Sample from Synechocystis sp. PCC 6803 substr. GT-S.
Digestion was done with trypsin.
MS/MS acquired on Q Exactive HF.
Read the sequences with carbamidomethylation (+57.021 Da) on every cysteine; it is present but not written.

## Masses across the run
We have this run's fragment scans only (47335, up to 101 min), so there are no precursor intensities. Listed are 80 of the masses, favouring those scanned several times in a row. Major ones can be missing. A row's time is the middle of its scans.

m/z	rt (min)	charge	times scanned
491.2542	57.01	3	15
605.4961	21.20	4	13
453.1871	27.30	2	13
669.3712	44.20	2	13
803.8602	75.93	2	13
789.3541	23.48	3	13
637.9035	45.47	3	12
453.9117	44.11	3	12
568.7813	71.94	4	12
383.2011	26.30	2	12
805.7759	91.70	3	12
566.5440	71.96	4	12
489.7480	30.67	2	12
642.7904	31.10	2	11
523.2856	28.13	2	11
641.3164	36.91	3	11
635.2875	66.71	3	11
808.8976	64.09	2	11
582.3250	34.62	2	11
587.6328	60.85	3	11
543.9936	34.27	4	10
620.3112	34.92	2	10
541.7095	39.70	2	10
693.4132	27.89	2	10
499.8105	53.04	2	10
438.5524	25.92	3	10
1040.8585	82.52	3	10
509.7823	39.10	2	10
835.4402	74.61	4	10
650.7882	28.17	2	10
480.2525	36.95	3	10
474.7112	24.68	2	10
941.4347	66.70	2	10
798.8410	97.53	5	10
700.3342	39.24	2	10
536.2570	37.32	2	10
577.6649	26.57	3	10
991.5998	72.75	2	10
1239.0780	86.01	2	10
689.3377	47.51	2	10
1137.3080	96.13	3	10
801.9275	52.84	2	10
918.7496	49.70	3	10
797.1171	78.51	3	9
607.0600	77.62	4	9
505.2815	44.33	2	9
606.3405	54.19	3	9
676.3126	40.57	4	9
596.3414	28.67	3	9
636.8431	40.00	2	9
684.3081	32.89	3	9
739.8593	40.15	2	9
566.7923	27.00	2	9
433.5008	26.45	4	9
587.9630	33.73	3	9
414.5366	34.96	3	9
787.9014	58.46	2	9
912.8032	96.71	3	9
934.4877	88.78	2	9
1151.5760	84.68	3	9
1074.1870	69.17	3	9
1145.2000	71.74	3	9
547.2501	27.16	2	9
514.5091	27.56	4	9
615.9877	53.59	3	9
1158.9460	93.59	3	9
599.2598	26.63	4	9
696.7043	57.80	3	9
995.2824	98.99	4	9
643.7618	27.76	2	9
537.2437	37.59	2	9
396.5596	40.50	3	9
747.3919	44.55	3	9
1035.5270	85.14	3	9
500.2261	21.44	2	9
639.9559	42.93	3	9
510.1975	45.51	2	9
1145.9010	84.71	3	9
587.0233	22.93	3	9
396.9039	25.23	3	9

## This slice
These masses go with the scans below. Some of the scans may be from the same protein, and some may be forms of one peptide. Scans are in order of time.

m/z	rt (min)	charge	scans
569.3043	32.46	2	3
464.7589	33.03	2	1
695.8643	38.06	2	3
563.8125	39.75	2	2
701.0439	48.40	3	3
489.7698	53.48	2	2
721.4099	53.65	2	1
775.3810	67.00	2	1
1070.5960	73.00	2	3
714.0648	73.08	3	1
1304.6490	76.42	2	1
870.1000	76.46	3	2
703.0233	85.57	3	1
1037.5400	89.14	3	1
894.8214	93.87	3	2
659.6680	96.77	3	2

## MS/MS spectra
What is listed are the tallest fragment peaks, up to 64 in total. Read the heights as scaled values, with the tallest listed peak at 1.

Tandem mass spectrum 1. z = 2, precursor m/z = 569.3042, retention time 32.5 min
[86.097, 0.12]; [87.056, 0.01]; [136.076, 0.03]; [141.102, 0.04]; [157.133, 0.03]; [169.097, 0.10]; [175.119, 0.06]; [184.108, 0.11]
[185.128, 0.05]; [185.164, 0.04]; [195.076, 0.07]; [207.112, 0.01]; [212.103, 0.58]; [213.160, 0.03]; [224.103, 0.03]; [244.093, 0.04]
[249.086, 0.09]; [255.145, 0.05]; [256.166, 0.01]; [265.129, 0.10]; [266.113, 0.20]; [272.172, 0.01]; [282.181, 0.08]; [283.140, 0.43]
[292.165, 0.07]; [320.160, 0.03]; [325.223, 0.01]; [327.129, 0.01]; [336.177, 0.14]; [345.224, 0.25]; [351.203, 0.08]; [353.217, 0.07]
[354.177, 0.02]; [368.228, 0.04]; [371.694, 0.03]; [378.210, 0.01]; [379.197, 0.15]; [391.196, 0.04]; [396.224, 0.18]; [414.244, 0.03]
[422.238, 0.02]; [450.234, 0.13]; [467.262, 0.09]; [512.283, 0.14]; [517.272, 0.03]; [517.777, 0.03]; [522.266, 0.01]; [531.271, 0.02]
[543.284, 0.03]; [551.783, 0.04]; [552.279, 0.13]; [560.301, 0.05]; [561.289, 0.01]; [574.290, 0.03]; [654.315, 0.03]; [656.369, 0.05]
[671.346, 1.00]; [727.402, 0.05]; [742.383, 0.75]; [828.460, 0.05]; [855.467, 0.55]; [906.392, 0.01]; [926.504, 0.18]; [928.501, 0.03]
Call: NPALAPNDGIR (0.99)
Protein: Glucose-6-phosphate isomerase (pgi, P52983)
Fragment matches:
immonium L/I	86.097
a1	87.056
int(PA-CO)	141.102
int(AL-CO)	157.133
int(PA)	169.097
y1	175.119
a2	184.108
int(AL)	185.128
b2-NH3	195.076
b2	212.103
a3	255.145
int(ALA)	256.166
b3-H2O	265.129
b3-NH3	266.113
int(PAL)	282.181
b3	283.140
int(PND)	327.129
y6²⁺	336.177
y3	345.224
int(PALA)	353.217
a4	368.228
y7²⁺	371.694
b4-H2O	378.210
b4-NH3	379.197
b4	396.224
b5-NH3	450.234
b5	467.262
y10²⁺	512.283
precursor-H2O²⁺	560.301
y5	574.290
y6-NH3	654.315
y6	671.346
y7	742.383
y8	855.467
y9	926.504

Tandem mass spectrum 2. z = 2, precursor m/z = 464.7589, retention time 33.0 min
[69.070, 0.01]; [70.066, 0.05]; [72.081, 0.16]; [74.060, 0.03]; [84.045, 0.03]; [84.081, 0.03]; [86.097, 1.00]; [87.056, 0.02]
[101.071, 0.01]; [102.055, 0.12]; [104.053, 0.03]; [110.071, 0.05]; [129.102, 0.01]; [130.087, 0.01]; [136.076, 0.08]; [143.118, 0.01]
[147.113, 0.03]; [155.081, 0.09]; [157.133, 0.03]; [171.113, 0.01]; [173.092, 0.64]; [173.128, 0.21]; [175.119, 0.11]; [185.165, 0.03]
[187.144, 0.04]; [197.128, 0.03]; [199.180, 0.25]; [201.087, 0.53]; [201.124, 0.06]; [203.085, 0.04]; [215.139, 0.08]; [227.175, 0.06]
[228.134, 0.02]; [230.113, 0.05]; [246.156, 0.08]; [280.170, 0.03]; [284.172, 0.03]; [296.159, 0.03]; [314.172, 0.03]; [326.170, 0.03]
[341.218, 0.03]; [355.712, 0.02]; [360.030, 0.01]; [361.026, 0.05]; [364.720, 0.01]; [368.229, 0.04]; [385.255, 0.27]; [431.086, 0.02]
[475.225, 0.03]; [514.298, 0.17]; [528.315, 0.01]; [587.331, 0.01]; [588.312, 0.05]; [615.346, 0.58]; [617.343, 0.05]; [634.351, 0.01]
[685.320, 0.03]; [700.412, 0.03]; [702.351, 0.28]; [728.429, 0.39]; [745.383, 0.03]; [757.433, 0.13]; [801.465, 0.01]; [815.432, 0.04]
Call: AEITEPLR (0.99)
Protein: Glucose-6-phosphate isomerase (pgi, P52983)
Fragment matches:
immonium P	70.066
immonium T	74.060
immonium E-H2O	84.045
immonium L/I	86.097
immonium E	102.055
a2	173.092
y1	175.119
int(IT-CO)	187.144
int(IT-H2O)	197.128
b2	201.087
int(IT)	215.139
b3-H2O	296.159
b3	314.172
y6-H2O²⁺	355.712
y6²⁺	364.720
y3-NH3	368.229
y3	385.255
y4	514.298
y5	615.346
y6	728.429

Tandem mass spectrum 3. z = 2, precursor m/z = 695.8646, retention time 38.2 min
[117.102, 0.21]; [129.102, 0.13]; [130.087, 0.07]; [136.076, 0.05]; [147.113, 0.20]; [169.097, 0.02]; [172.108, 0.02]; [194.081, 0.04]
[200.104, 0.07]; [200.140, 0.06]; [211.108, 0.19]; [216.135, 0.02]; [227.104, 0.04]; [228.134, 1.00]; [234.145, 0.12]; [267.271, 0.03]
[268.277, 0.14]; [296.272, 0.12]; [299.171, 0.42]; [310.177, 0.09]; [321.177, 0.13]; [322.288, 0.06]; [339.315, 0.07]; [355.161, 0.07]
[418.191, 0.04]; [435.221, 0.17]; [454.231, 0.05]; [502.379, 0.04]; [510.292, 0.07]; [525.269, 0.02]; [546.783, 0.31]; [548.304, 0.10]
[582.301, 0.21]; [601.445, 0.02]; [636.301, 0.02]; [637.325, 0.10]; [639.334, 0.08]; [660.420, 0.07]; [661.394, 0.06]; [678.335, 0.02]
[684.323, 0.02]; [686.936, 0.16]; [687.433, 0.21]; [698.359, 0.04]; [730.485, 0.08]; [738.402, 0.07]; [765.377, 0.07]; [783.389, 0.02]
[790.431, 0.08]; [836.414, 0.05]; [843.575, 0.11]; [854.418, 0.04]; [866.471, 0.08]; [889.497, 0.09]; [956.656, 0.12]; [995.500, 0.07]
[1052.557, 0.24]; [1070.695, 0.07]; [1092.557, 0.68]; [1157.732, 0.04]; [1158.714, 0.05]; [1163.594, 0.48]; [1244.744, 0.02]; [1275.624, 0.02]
Call: VQAPEQVETVYK (0.99)
Protein: Glucose-6-phosphate isomerase (pgi, P52983)
Fragment matches:
y1-H2O	129.102
y1-NH3	130.087
immonium Y	136.076
y1	147.113
int(AP)	169.097
int(QA-CO)	172.108
int(QA)	200.104
a2	200.140
b2-NH3	211.108
int(PE)	227.104
b2	228.134
b3	299.171
y2	310.177
int(PEQ)	355.161
int(PEQV)	454.231
y4	510.292
b5	525.269
y9²⁺	546.783
y10²⁺	582.301
b6-NH3	636.301
y11-H2O²⁺	637.325
y5	639.334
int(PEQVET)	684.323
y6	738.402
y8	995.500
y9	1092.557
y10	1163.594

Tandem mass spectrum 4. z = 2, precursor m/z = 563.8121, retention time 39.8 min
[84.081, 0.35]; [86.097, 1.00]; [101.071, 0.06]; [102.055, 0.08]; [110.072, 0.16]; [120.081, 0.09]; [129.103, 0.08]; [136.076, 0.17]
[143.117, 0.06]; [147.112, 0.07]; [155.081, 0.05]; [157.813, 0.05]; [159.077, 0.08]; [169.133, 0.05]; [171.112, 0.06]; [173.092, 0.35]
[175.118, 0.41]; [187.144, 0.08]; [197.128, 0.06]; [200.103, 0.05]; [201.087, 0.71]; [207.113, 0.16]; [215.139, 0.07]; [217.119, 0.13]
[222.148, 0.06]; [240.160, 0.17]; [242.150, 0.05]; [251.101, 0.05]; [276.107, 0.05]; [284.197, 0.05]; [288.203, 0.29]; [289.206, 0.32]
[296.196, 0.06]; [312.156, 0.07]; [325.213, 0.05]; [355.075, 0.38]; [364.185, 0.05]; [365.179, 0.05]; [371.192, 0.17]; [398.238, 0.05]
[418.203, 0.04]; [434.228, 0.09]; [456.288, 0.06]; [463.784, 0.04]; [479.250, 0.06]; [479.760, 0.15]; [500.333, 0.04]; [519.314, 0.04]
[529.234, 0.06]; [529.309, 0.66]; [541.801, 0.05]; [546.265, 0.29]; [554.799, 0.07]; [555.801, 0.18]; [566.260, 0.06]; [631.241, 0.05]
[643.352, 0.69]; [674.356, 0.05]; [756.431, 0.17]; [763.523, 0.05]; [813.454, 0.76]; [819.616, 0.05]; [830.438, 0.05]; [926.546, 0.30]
Call: no reliable match

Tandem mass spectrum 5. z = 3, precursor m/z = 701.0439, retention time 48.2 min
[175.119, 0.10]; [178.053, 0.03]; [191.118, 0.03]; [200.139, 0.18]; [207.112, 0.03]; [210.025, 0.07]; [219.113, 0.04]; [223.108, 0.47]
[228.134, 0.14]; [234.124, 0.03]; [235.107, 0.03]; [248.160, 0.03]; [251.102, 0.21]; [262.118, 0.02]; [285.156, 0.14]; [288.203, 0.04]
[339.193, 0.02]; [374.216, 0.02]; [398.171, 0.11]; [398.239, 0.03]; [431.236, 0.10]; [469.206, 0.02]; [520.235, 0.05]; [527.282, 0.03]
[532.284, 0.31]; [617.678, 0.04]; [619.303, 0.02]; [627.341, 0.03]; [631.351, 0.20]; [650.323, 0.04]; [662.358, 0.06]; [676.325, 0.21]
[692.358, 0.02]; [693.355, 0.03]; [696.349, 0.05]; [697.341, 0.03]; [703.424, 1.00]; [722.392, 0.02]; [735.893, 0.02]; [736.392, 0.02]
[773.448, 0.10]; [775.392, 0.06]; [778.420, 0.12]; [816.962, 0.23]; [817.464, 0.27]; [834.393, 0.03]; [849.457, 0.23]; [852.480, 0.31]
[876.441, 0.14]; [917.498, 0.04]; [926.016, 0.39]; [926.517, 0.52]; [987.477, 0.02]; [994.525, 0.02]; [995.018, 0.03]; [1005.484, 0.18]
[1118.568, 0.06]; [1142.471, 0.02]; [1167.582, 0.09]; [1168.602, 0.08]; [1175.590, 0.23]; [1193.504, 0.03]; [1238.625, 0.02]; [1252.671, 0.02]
Call: not identified

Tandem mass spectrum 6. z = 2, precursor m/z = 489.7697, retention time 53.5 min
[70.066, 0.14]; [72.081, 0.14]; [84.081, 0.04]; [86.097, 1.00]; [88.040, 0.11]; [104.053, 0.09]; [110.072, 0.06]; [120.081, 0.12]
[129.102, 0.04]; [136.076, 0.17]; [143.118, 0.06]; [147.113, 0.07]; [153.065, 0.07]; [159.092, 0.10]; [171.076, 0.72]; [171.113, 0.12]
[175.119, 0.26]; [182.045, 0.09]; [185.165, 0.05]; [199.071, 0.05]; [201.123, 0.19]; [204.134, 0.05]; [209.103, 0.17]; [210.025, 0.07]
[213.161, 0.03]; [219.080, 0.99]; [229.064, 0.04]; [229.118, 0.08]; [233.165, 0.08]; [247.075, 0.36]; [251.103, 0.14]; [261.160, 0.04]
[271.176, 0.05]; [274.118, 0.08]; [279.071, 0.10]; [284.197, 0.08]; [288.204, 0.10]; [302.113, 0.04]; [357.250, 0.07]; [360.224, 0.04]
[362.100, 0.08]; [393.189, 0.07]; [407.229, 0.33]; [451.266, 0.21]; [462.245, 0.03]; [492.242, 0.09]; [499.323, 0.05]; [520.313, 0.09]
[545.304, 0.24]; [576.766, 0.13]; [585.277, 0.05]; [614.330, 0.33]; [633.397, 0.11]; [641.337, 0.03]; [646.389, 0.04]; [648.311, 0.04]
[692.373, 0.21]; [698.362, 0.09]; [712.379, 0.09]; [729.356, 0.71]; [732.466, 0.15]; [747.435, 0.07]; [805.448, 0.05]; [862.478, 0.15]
Call: DMVILPYK (0.99)
Protein: Glucose-6-phosphate isomerase (pgi, P52983)
Fragment matches:
immonium P	70.066
immonium V	72.081
immonium K-NH3	84.081
immonium L/I	86.097
a1	88.040
immonium M	104.053
y1-H2O	129.102
immonium Y	136.076
y1	147.113
a2	219.080
b2-H2O	229.064
b2	247.075
y3	407.229
y4	520.313
y5	633.397
y6	732.466

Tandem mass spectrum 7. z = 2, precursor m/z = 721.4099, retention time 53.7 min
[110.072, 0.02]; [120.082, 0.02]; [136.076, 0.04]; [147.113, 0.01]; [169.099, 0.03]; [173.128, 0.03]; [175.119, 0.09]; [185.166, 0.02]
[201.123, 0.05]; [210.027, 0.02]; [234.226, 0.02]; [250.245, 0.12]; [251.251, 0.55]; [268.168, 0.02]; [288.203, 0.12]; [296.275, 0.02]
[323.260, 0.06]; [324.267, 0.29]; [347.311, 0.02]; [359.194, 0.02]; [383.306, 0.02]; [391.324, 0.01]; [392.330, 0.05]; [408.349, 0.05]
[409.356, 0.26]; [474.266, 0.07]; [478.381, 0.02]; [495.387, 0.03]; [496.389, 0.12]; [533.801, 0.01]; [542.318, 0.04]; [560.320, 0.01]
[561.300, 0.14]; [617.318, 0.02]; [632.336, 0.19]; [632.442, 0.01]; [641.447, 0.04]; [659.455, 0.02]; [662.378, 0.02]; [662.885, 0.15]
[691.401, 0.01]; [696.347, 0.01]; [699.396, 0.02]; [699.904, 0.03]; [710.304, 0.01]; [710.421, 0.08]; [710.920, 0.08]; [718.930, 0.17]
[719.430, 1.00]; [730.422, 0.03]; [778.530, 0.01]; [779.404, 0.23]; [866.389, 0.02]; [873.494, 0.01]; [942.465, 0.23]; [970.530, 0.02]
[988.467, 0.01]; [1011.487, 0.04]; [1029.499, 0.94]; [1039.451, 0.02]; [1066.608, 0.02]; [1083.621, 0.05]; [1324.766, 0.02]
Call: none found

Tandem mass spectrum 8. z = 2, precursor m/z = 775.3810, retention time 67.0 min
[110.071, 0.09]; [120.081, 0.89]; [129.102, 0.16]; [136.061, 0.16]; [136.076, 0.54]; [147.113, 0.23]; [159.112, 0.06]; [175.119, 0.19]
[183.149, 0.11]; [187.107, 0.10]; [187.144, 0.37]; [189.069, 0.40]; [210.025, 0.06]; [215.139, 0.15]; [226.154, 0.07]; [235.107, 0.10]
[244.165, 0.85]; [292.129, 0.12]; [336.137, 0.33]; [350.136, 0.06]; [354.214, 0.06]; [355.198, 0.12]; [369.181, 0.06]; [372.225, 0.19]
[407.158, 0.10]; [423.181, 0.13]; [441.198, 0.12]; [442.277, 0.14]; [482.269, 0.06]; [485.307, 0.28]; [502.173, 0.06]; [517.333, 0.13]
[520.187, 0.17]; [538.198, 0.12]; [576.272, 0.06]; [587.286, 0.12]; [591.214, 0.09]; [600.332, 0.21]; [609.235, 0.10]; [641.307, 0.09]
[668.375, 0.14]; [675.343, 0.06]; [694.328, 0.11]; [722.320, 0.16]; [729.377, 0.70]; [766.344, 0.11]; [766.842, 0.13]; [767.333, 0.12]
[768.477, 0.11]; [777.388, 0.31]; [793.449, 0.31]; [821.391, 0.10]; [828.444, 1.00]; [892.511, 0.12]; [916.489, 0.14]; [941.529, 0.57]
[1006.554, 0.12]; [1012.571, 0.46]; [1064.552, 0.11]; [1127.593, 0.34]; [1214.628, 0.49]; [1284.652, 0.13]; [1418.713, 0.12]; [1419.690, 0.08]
Call: MGFSDALVEDLQPK (0.99)
Protein: Glucose-6-phosphate isomerase (pgi, P52983)
Fragment matches:
immonium F	120.081
y1-H2O	129.102
y1	147.113
b2	189.069
y2-H2O	226.154
int(FS)	235.107
y2	244.165
int(GFS)	292.129
b3	336.137
int(FSD)	350.136
y3-H2O	354.214
y3-NH3	355.198
y3	372.225
int(GFSD)	407.158
y4	485.307
b5-H2O	520.187
b5	538.198
y5	600.332
b6	609.235
b7	722.320
y6	729.377
b8	821.391
y7	828.444
y8	941.529
y9	1012.571
y10	1127.593
y11	1214.628
y13	1418.713

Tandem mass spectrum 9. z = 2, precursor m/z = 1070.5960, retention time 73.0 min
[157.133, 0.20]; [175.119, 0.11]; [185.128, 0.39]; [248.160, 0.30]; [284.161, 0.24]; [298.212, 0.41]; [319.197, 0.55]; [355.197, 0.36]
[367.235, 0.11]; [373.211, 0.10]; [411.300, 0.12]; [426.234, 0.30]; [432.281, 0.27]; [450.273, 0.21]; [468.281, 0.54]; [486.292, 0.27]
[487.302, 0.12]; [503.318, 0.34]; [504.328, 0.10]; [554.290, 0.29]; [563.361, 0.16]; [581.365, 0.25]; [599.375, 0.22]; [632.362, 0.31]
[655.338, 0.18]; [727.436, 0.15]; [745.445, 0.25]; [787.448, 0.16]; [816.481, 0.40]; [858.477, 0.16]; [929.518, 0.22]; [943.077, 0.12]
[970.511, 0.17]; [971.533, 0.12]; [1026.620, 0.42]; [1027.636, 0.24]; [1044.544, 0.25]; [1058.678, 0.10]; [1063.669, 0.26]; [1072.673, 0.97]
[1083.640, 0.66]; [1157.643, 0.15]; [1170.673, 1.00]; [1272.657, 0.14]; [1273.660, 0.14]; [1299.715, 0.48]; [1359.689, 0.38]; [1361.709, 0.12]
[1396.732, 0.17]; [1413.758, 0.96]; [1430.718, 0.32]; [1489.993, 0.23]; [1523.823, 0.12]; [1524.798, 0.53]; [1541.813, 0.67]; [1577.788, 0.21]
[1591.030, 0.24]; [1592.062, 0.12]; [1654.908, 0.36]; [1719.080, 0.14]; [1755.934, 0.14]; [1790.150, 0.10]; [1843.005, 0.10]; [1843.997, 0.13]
Call: AILSTLQNESGPIALEALATK (0.99)
Protein: Glucose-6-phosphate isomerase (pgi, P52983)
Fragment matches:
a2	157.133
b2	185.128
y2	248.160
b3	298.212
y3	319.197
int(SGPI)	355.197
b4-H2O	367.235
y4	432.281
b5-H2O	468.281
b5	486.292
y5	503.318
b6-H2O	581.365
b6	599.375
y6	632.362
b7	727.436
y7	745.445
y8	816.481
b9	970.511
y10	1026.620
y11	1083.640
y12	1170.673
y13	1299.715
y14-NH3	1396.732
y14	1413.758
y15-NH3	1524.798
y15	1541.813
y16	1654.908
y17	1755.934

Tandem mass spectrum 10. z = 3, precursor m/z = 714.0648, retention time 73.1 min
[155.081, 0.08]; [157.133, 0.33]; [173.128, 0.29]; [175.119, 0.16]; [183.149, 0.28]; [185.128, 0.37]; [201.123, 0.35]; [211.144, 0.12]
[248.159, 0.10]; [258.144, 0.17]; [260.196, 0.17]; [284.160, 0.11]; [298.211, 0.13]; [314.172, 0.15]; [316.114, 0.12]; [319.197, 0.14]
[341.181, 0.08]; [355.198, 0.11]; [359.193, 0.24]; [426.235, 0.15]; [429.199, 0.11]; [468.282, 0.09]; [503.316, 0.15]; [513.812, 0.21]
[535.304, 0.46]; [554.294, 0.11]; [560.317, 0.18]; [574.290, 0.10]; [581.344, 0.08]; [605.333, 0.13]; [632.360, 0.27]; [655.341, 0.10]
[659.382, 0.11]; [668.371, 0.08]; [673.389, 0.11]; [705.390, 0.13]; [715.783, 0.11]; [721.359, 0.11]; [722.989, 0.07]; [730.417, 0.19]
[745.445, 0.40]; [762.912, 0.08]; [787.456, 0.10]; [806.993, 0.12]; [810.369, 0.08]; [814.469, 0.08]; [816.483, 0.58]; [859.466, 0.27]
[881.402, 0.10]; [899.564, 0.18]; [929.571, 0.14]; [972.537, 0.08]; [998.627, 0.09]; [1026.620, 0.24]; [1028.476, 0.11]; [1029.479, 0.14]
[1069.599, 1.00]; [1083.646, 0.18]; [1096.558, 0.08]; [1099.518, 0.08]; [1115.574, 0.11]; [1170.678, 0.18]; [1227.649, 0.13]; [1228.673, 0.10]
The same neutral mass as scan 9, at another charge and at about the same time. Recurring here: that scan's y3, y5, y6, y7, y8, y10, y11 and y12.
Call: AILSTLQNESGPIALEALATK (0.99)
Protein: Glucose-6-phosphate isomerase (pgi, P52983)
Fragment matches:
a2	157.133
b2	185.128
y2	248.159
b3	298.211
int(ALE)	314.172
y3	319.197
int(SGPI)	355.198
b5-H2O	468.282
y5	503.316
y10²⁺	513.812
y6	632.360
y7	745.445
y8	816.483
y9	929.571
y10	1026.620
y11	1083.646
b11-H2O	1096.558
y12	1170.678
Looks chimeric with: SLGTPIEAVAQSVR (2+), giving y1 175.119, b2 201.123, b3 258.144, b4 359.193, y5 560.317, y6 659.382, y7 730.417, y8 859.466, y10 1069.599

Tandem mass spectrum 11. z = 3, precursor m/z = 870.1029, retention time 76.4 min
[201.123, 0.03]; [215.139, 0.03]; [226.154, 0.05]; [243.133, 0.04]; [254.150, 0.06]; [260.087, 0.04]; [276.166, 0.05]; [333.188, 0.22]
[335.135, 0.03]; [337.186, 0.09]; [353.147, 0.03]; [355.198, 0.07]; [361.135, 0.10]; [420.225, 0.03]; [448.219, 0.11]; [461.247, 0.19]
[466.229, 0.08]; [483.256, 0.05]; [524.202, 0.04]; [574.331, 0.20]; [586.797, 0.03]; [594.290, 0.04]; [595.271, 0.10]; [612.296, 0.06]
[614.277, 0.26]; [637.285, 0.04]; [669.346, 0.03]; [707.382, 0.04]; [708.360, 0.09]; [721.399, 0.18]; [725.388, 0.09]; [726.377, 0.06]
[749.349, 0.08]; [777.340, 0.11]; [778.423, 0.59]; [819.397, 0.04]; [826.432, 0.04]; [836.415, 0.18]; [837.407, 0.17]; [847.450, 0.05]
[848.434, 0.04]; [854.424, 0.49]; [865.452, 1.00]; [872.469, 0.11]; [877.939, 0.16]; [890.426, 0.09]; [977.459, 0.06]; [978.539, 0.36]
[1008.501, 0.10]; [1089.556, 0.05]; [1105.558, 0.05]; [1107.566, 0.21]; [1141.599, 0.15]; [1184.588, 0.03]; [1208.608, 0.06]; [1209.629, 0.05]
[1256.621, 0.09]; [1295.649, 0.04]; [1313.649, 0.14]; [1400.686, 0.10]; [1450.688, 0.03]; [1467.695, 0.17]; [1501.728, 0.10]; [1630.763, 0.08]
Call: QGPSLELEPGVTSGDYLSGFLQGTR (0.99)
Protein: Glucose-6-phosphate isomerase (pgi, P52983)
Fragment matches:
int(SL)	201.123
int(LE-CO)	215.139
int(LE)	243.133
int(PGV)	254.150
int(SGD)	260.087
y2	276.166
y3	333.188
b4-NH3	353.147
int(GPSL)	355.198
int(TSGD)	361.135
y4	461.247
b5-NH3	466.229
b5	483.256
y5	574.331
b6-H2O	594.290
b6-NH3	595.271
b6	612.296
int(PSLELE)	669.346
b7-NH3	708.360
y6	721.399
b7	725.388
y7	778.423
a8	826.432
b8-H2O	836.415
b8-NH3	837.407
y8-H2O	847.450
y8-NH3	848.434
b8	854.424
y8	865.452
y17²⁺	877.939
y9	978.539
b10	1008.501
b11-H2O	1089.556
b11	1107.566
y10	1141.599
b12	1208.608
y11	1256.621
b13	1295.649
y12	1313.649
y13	1400.686
b15	1467.695
y14	1501.728
b16	1630.763

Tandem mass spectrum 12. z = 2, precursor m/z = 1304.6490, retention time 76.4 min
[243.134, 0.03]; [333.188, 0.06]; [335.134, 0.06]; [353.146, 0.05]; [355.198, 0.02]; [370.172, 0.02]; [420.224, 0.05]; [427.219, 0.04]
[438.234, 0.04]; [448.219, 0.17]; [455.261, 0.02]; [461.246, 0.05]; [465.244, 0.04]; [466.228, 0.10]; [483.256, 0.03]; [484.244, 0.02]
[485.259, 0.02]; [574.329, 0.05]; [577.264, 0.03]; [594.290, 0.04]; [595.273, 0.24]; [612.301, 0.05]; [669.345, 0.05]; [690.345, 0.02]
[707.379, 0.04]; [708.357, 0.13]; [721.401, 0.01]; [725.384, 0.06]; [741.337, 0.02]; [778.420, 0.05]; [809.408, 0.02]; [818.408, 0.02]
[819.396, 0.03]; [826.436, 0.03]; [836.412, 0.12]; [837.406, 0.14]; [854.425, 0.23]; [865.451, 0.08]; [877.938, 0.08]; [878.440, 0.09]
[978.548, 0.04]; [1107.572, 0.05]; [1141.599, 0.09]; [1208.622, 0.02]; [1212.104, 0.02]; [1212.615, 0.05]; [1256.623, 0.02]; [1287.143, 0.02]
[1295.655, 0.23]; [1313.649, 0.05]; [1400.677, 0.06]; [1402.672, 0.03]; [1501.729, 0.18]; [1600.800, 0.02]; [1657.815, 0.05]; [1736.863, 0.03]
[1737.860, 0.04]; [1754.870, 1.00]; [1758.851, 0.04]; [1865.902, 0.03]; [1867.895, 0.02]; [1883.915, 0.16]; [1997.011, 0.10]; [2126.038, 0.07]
The same neutral mass as scan 11, in a different charge state and at about the same time. Recurring here: that scan's y8, y9, y10, y11, y12, y13, y14 and y17²⁺.
Call: QGPSLELEPGVTSGDYLSGFLQGTR (0.99)
Protein: Glucose-6-phosphate isomerase (pgi, P52983)
Fragment matches:
int(LE)	243.134
y3	333.188
b4-NH3	353.146
int(GPSL)	355.198
b4	370.172
int(PSLE)	427.219
a5	455.261
y4	461.246
b5-H2O	465.244
b5-NH3	466.228
b5	483.256
int(LELE)	485.259
y5	574.329
b6-H2O	594.290
b6-NH3	595.273
b6	612.301
int(PSLELE)	669.345
b7-H2O	707.379
b7-NH3	708.357
y6	721.401
b7	725.384
y7	778.420
a8	826.436
b8-H2O	836.412
b8-NH3	837.406
b8	854.425
y8	865.451
y17²⁺	877.938
y17²⁺ 13C	878.440
y9	978.548
b11	1107.572
y10	1141.599
b12	1208.622
y23²⁺	1212.104
y23²⁺ 13C	1212.615
y11	1256.623
b13	1295.655
y12	1313.649
y13	1400.677
y14	1501.729
y15	1600.800
y16	1657.815
y17-H2O	1736.863
y17-NH3	1737.860
y17	1754.870
y18-H2O	1865.902
y18	1883.915
y19	1997.011
y20	2126.038

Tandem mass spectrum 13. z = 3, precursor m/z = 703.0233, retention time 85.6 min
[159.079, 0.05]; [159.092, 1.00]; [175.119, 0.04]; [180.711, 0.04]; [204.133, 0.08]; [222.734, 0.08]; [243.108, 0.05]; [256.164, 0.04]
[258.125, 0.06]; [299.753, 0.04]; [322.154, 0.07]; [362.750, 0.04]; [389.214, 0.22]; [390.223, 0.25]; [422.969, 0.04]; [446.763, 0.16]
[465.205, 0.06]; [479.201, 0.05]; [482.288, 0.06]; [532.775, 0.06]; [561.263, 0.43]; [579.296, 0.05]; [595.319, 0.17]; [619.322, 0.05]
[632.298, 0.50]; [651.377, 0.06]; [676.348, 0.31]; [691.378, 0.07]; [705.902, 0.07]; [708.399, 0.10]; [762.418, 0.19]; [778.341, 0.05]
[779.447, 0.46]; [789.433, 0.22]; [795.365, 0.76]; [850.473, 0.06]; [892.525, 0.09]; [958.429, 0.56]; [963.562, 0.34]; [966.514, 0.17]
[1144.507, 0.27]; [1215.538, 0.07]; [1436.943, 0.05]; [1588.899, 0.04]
Call: QNPAALLALAWYYAGDGQGK (0.99)
Protein: Glucose-6-phosphate isomerase (pgi, P52983)
Fragment matches:
immonium W	159.092
y2	204.133
b2	243.108
int(AAL)	256.164
int(AW)	258.125
b3-H2O	322.154
y4	389.214
b5-NH3	465.205
y6	561.263
b6	595.319
y7	632.298
b7-NH3	691.378
b7	708.399
b8-NH3	762.418
y8-NH3	778.341
b8	779.447
y8	795.365
b9	892.525
y9	958.429
b10	963.562
y10	1144.507
y11	1215.538

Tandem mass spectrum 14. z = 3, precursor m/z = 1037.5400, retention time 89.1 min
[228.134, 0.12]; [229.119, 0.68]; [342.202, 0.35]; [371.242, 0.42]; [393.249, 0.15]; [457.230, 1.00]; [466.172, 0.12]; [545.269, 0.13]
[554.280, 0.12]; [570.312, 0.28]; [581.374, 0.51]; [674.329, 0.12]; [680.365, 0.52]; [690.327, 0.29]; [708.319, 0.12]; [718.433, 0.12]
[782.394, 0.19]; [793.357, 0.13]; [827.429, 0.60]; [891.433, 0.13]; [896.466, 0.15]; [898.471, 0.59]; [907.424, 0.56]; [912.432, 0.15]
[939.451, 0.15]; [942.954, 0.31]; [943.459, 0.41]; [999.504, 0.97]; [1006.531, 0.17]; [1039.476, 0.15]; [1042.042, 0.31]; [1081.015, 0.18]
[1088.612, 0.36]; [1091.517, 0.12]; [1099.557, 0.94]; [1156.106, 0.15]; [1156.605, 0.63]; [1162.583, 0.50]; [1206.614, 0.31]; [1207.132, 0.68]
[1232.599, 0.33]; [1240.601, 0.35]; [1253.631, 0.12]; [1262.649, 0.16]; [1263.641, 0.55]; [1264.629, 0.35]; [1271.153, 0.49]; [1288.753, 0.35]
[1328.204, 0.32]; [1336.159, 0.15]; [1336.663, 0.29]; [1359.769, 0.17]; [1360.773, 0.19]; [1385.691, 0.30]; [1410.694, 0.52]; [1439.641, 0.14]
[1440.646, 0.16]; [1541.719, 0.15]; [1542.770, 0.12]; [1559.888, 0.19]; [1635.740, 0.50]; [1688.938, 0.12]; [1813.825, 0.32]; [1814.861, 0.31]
Call: DLLDIETIDASTYETAATVLEQHPIPVR (0.90)
Protein: Uncharacterized protein (sll7090, Q6ZEA8)
Fragment matches:
b2	229.119
b3	342.202
y3	371.242
b4	457.230
b5	570.312
y5	581.374
y6	718.433
b7-H2O	782.394
y18²⁺	1006.531
y19²⁺	1042.042
y9	1088.612
b10	1099.557
y21²⁺	1156.106
y22²⁺	1206.614
y23-NH3²⁺	1262.649
y23²⁺	1271.153
y11	1288.753
y12	1359.769
y12 13C	1360.773
b26-NH3²⁺	1410.694

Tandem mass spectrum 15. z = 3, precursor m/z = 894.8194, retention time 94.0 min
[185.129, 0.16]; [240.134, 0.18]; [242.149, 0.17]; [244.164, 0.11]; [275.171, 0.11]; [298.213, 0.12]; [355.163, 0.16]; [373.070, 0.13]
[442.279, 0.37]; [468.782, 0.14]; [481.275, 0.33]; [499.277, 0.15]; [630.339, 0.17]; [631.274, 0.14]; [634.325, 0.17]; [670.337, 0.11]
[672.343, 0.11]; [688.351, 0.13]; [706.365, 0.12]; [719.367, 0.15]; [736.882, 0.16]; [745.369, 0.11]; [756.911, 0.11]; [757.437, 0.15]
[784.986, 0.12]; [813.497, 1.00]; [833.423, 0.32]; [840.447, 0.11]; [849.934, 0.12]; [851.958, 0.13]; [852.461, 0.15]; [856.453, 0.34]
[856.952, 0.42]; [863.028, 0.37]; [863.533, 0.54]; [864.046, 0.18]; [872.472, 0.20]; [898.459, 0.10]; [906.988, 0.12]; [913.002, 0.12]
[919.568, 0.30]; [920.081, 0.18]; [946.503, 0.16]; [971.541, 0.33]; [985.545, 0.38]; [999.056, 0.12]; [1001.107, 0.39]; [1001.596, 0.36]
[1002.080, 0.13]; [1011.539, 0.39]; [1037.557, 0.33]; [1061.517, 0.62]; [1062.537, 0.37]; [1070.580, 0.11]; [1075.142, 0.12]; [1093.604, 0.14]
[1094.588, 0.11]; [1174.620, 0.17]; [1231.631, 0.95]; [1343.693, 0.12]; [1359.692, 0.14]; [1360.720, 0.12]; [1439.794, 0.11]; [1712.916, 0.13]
Call: TSELSAVGLLPAALQGIDIQAMLDGAK (0.99)
Protein: Glucose-6-phosphate isomerase (pgi, P52983)
Fragment matches:
int(PAA)	240.134
y3	275.171
int(PAALQ)	481.275
y6	634.325
b7-H2O	670.337
b7	688.351
y14²⁺	736.882
b8	745.369
y8	833.423
b9-H2O	840.447
y17²⁺	856.453
y17²⁺ 13C	856.952
y18²⁺	913.002
y9	946.503
b10	971.541
y10	1061.517
y11	1174.620
y12	1231.631
y13	1359.692

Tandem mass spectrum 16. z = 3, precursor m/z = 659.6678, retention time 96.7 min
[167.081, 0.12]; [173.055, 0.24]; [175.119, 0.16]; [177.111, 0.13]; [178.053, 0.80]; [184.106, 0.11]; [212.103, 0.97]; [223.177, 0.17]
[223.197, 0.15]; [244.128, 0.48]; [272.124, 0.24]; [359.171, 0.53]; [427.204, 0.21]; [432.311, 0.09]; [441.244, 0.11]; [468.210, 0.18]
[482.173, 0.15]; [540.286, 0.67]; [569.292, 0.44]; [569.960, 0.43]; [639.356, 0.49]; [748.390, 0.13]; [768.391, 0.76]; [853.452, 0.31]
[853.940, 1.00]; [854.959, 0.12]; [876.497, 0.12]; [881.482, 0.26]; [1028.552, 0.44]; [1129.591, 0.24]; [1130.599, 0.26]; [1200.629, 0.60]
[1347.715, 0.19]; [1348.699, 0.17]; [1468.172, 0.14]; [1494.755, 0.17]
Call: DGVPNFFATFIEVLHDR (0.99)
Protein: Glucose-6-phosphate isomerase (pgi, P52983)
Fragment matches:
b2	173.055
y1	175.119
int(PN-CO)	184.106
int(PN)	212.103
a3	244.128
b3	272.124
int(PNF)	359.171
y3	427.204
y7²⁺	441.244
y4	540.286
y14³⁺	569.292
y5	639.356
y6	768.391
y7	881.482
y8	1028.552
y9	1129.591
y9 13C	1130.599
y10	1200.629
y11	1347.715
y12	1494.755

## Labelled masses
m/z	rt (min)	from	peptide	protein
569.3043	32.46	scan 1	NPALAPNDGIR	pgi
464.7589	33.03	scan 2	AEITEPLR	pgi
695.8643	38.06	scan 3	VQAPEQVETVYK	pgi
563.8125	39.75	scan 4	unknown	-
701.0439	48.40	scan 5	unknown	-
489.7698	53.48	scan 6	DMVILPYK	pgi
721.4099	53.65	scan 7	unknown	-
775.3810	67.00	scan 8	MGFSDALVEDLQPK	pgi
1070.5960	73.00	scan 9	AILSTLQNESGPIALEALATK	pgi
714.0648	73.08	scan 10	AILSTLQNESGPIALEALATK	pgi
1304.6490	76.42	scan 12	QGPSLELEPGVTSGDYLSGFLQGTR	pgi
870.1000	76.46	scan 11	QGPSLELEPGVTSGDYLSGFLQGTR	pgi
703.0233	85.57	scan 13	QNPAALLALAWYYAGDGQGK	pgi
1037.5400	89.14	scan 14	DLLDIETIDASTYETAATVLEQHPIPVR	Uncharacterized protein (Q6ZEA8)
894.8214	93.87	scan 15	TSELSAVGLLPAALQGIDIQAMLDGAK	pgi
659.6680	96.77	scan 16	DGVPNFFATFIEVLHDR	pgi

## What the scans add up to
- Scans 1, 2, 3, 6, 8, 9, 10, 11, 12, 13, 15 and 16: 10 peptides of Glucose-6-phosphate isomerase (pgi, P52983). These scans cover residues 29-42, 74-92, 241-267, 280-299, 301-308, 361-402 and 469-501 of its 531 residues.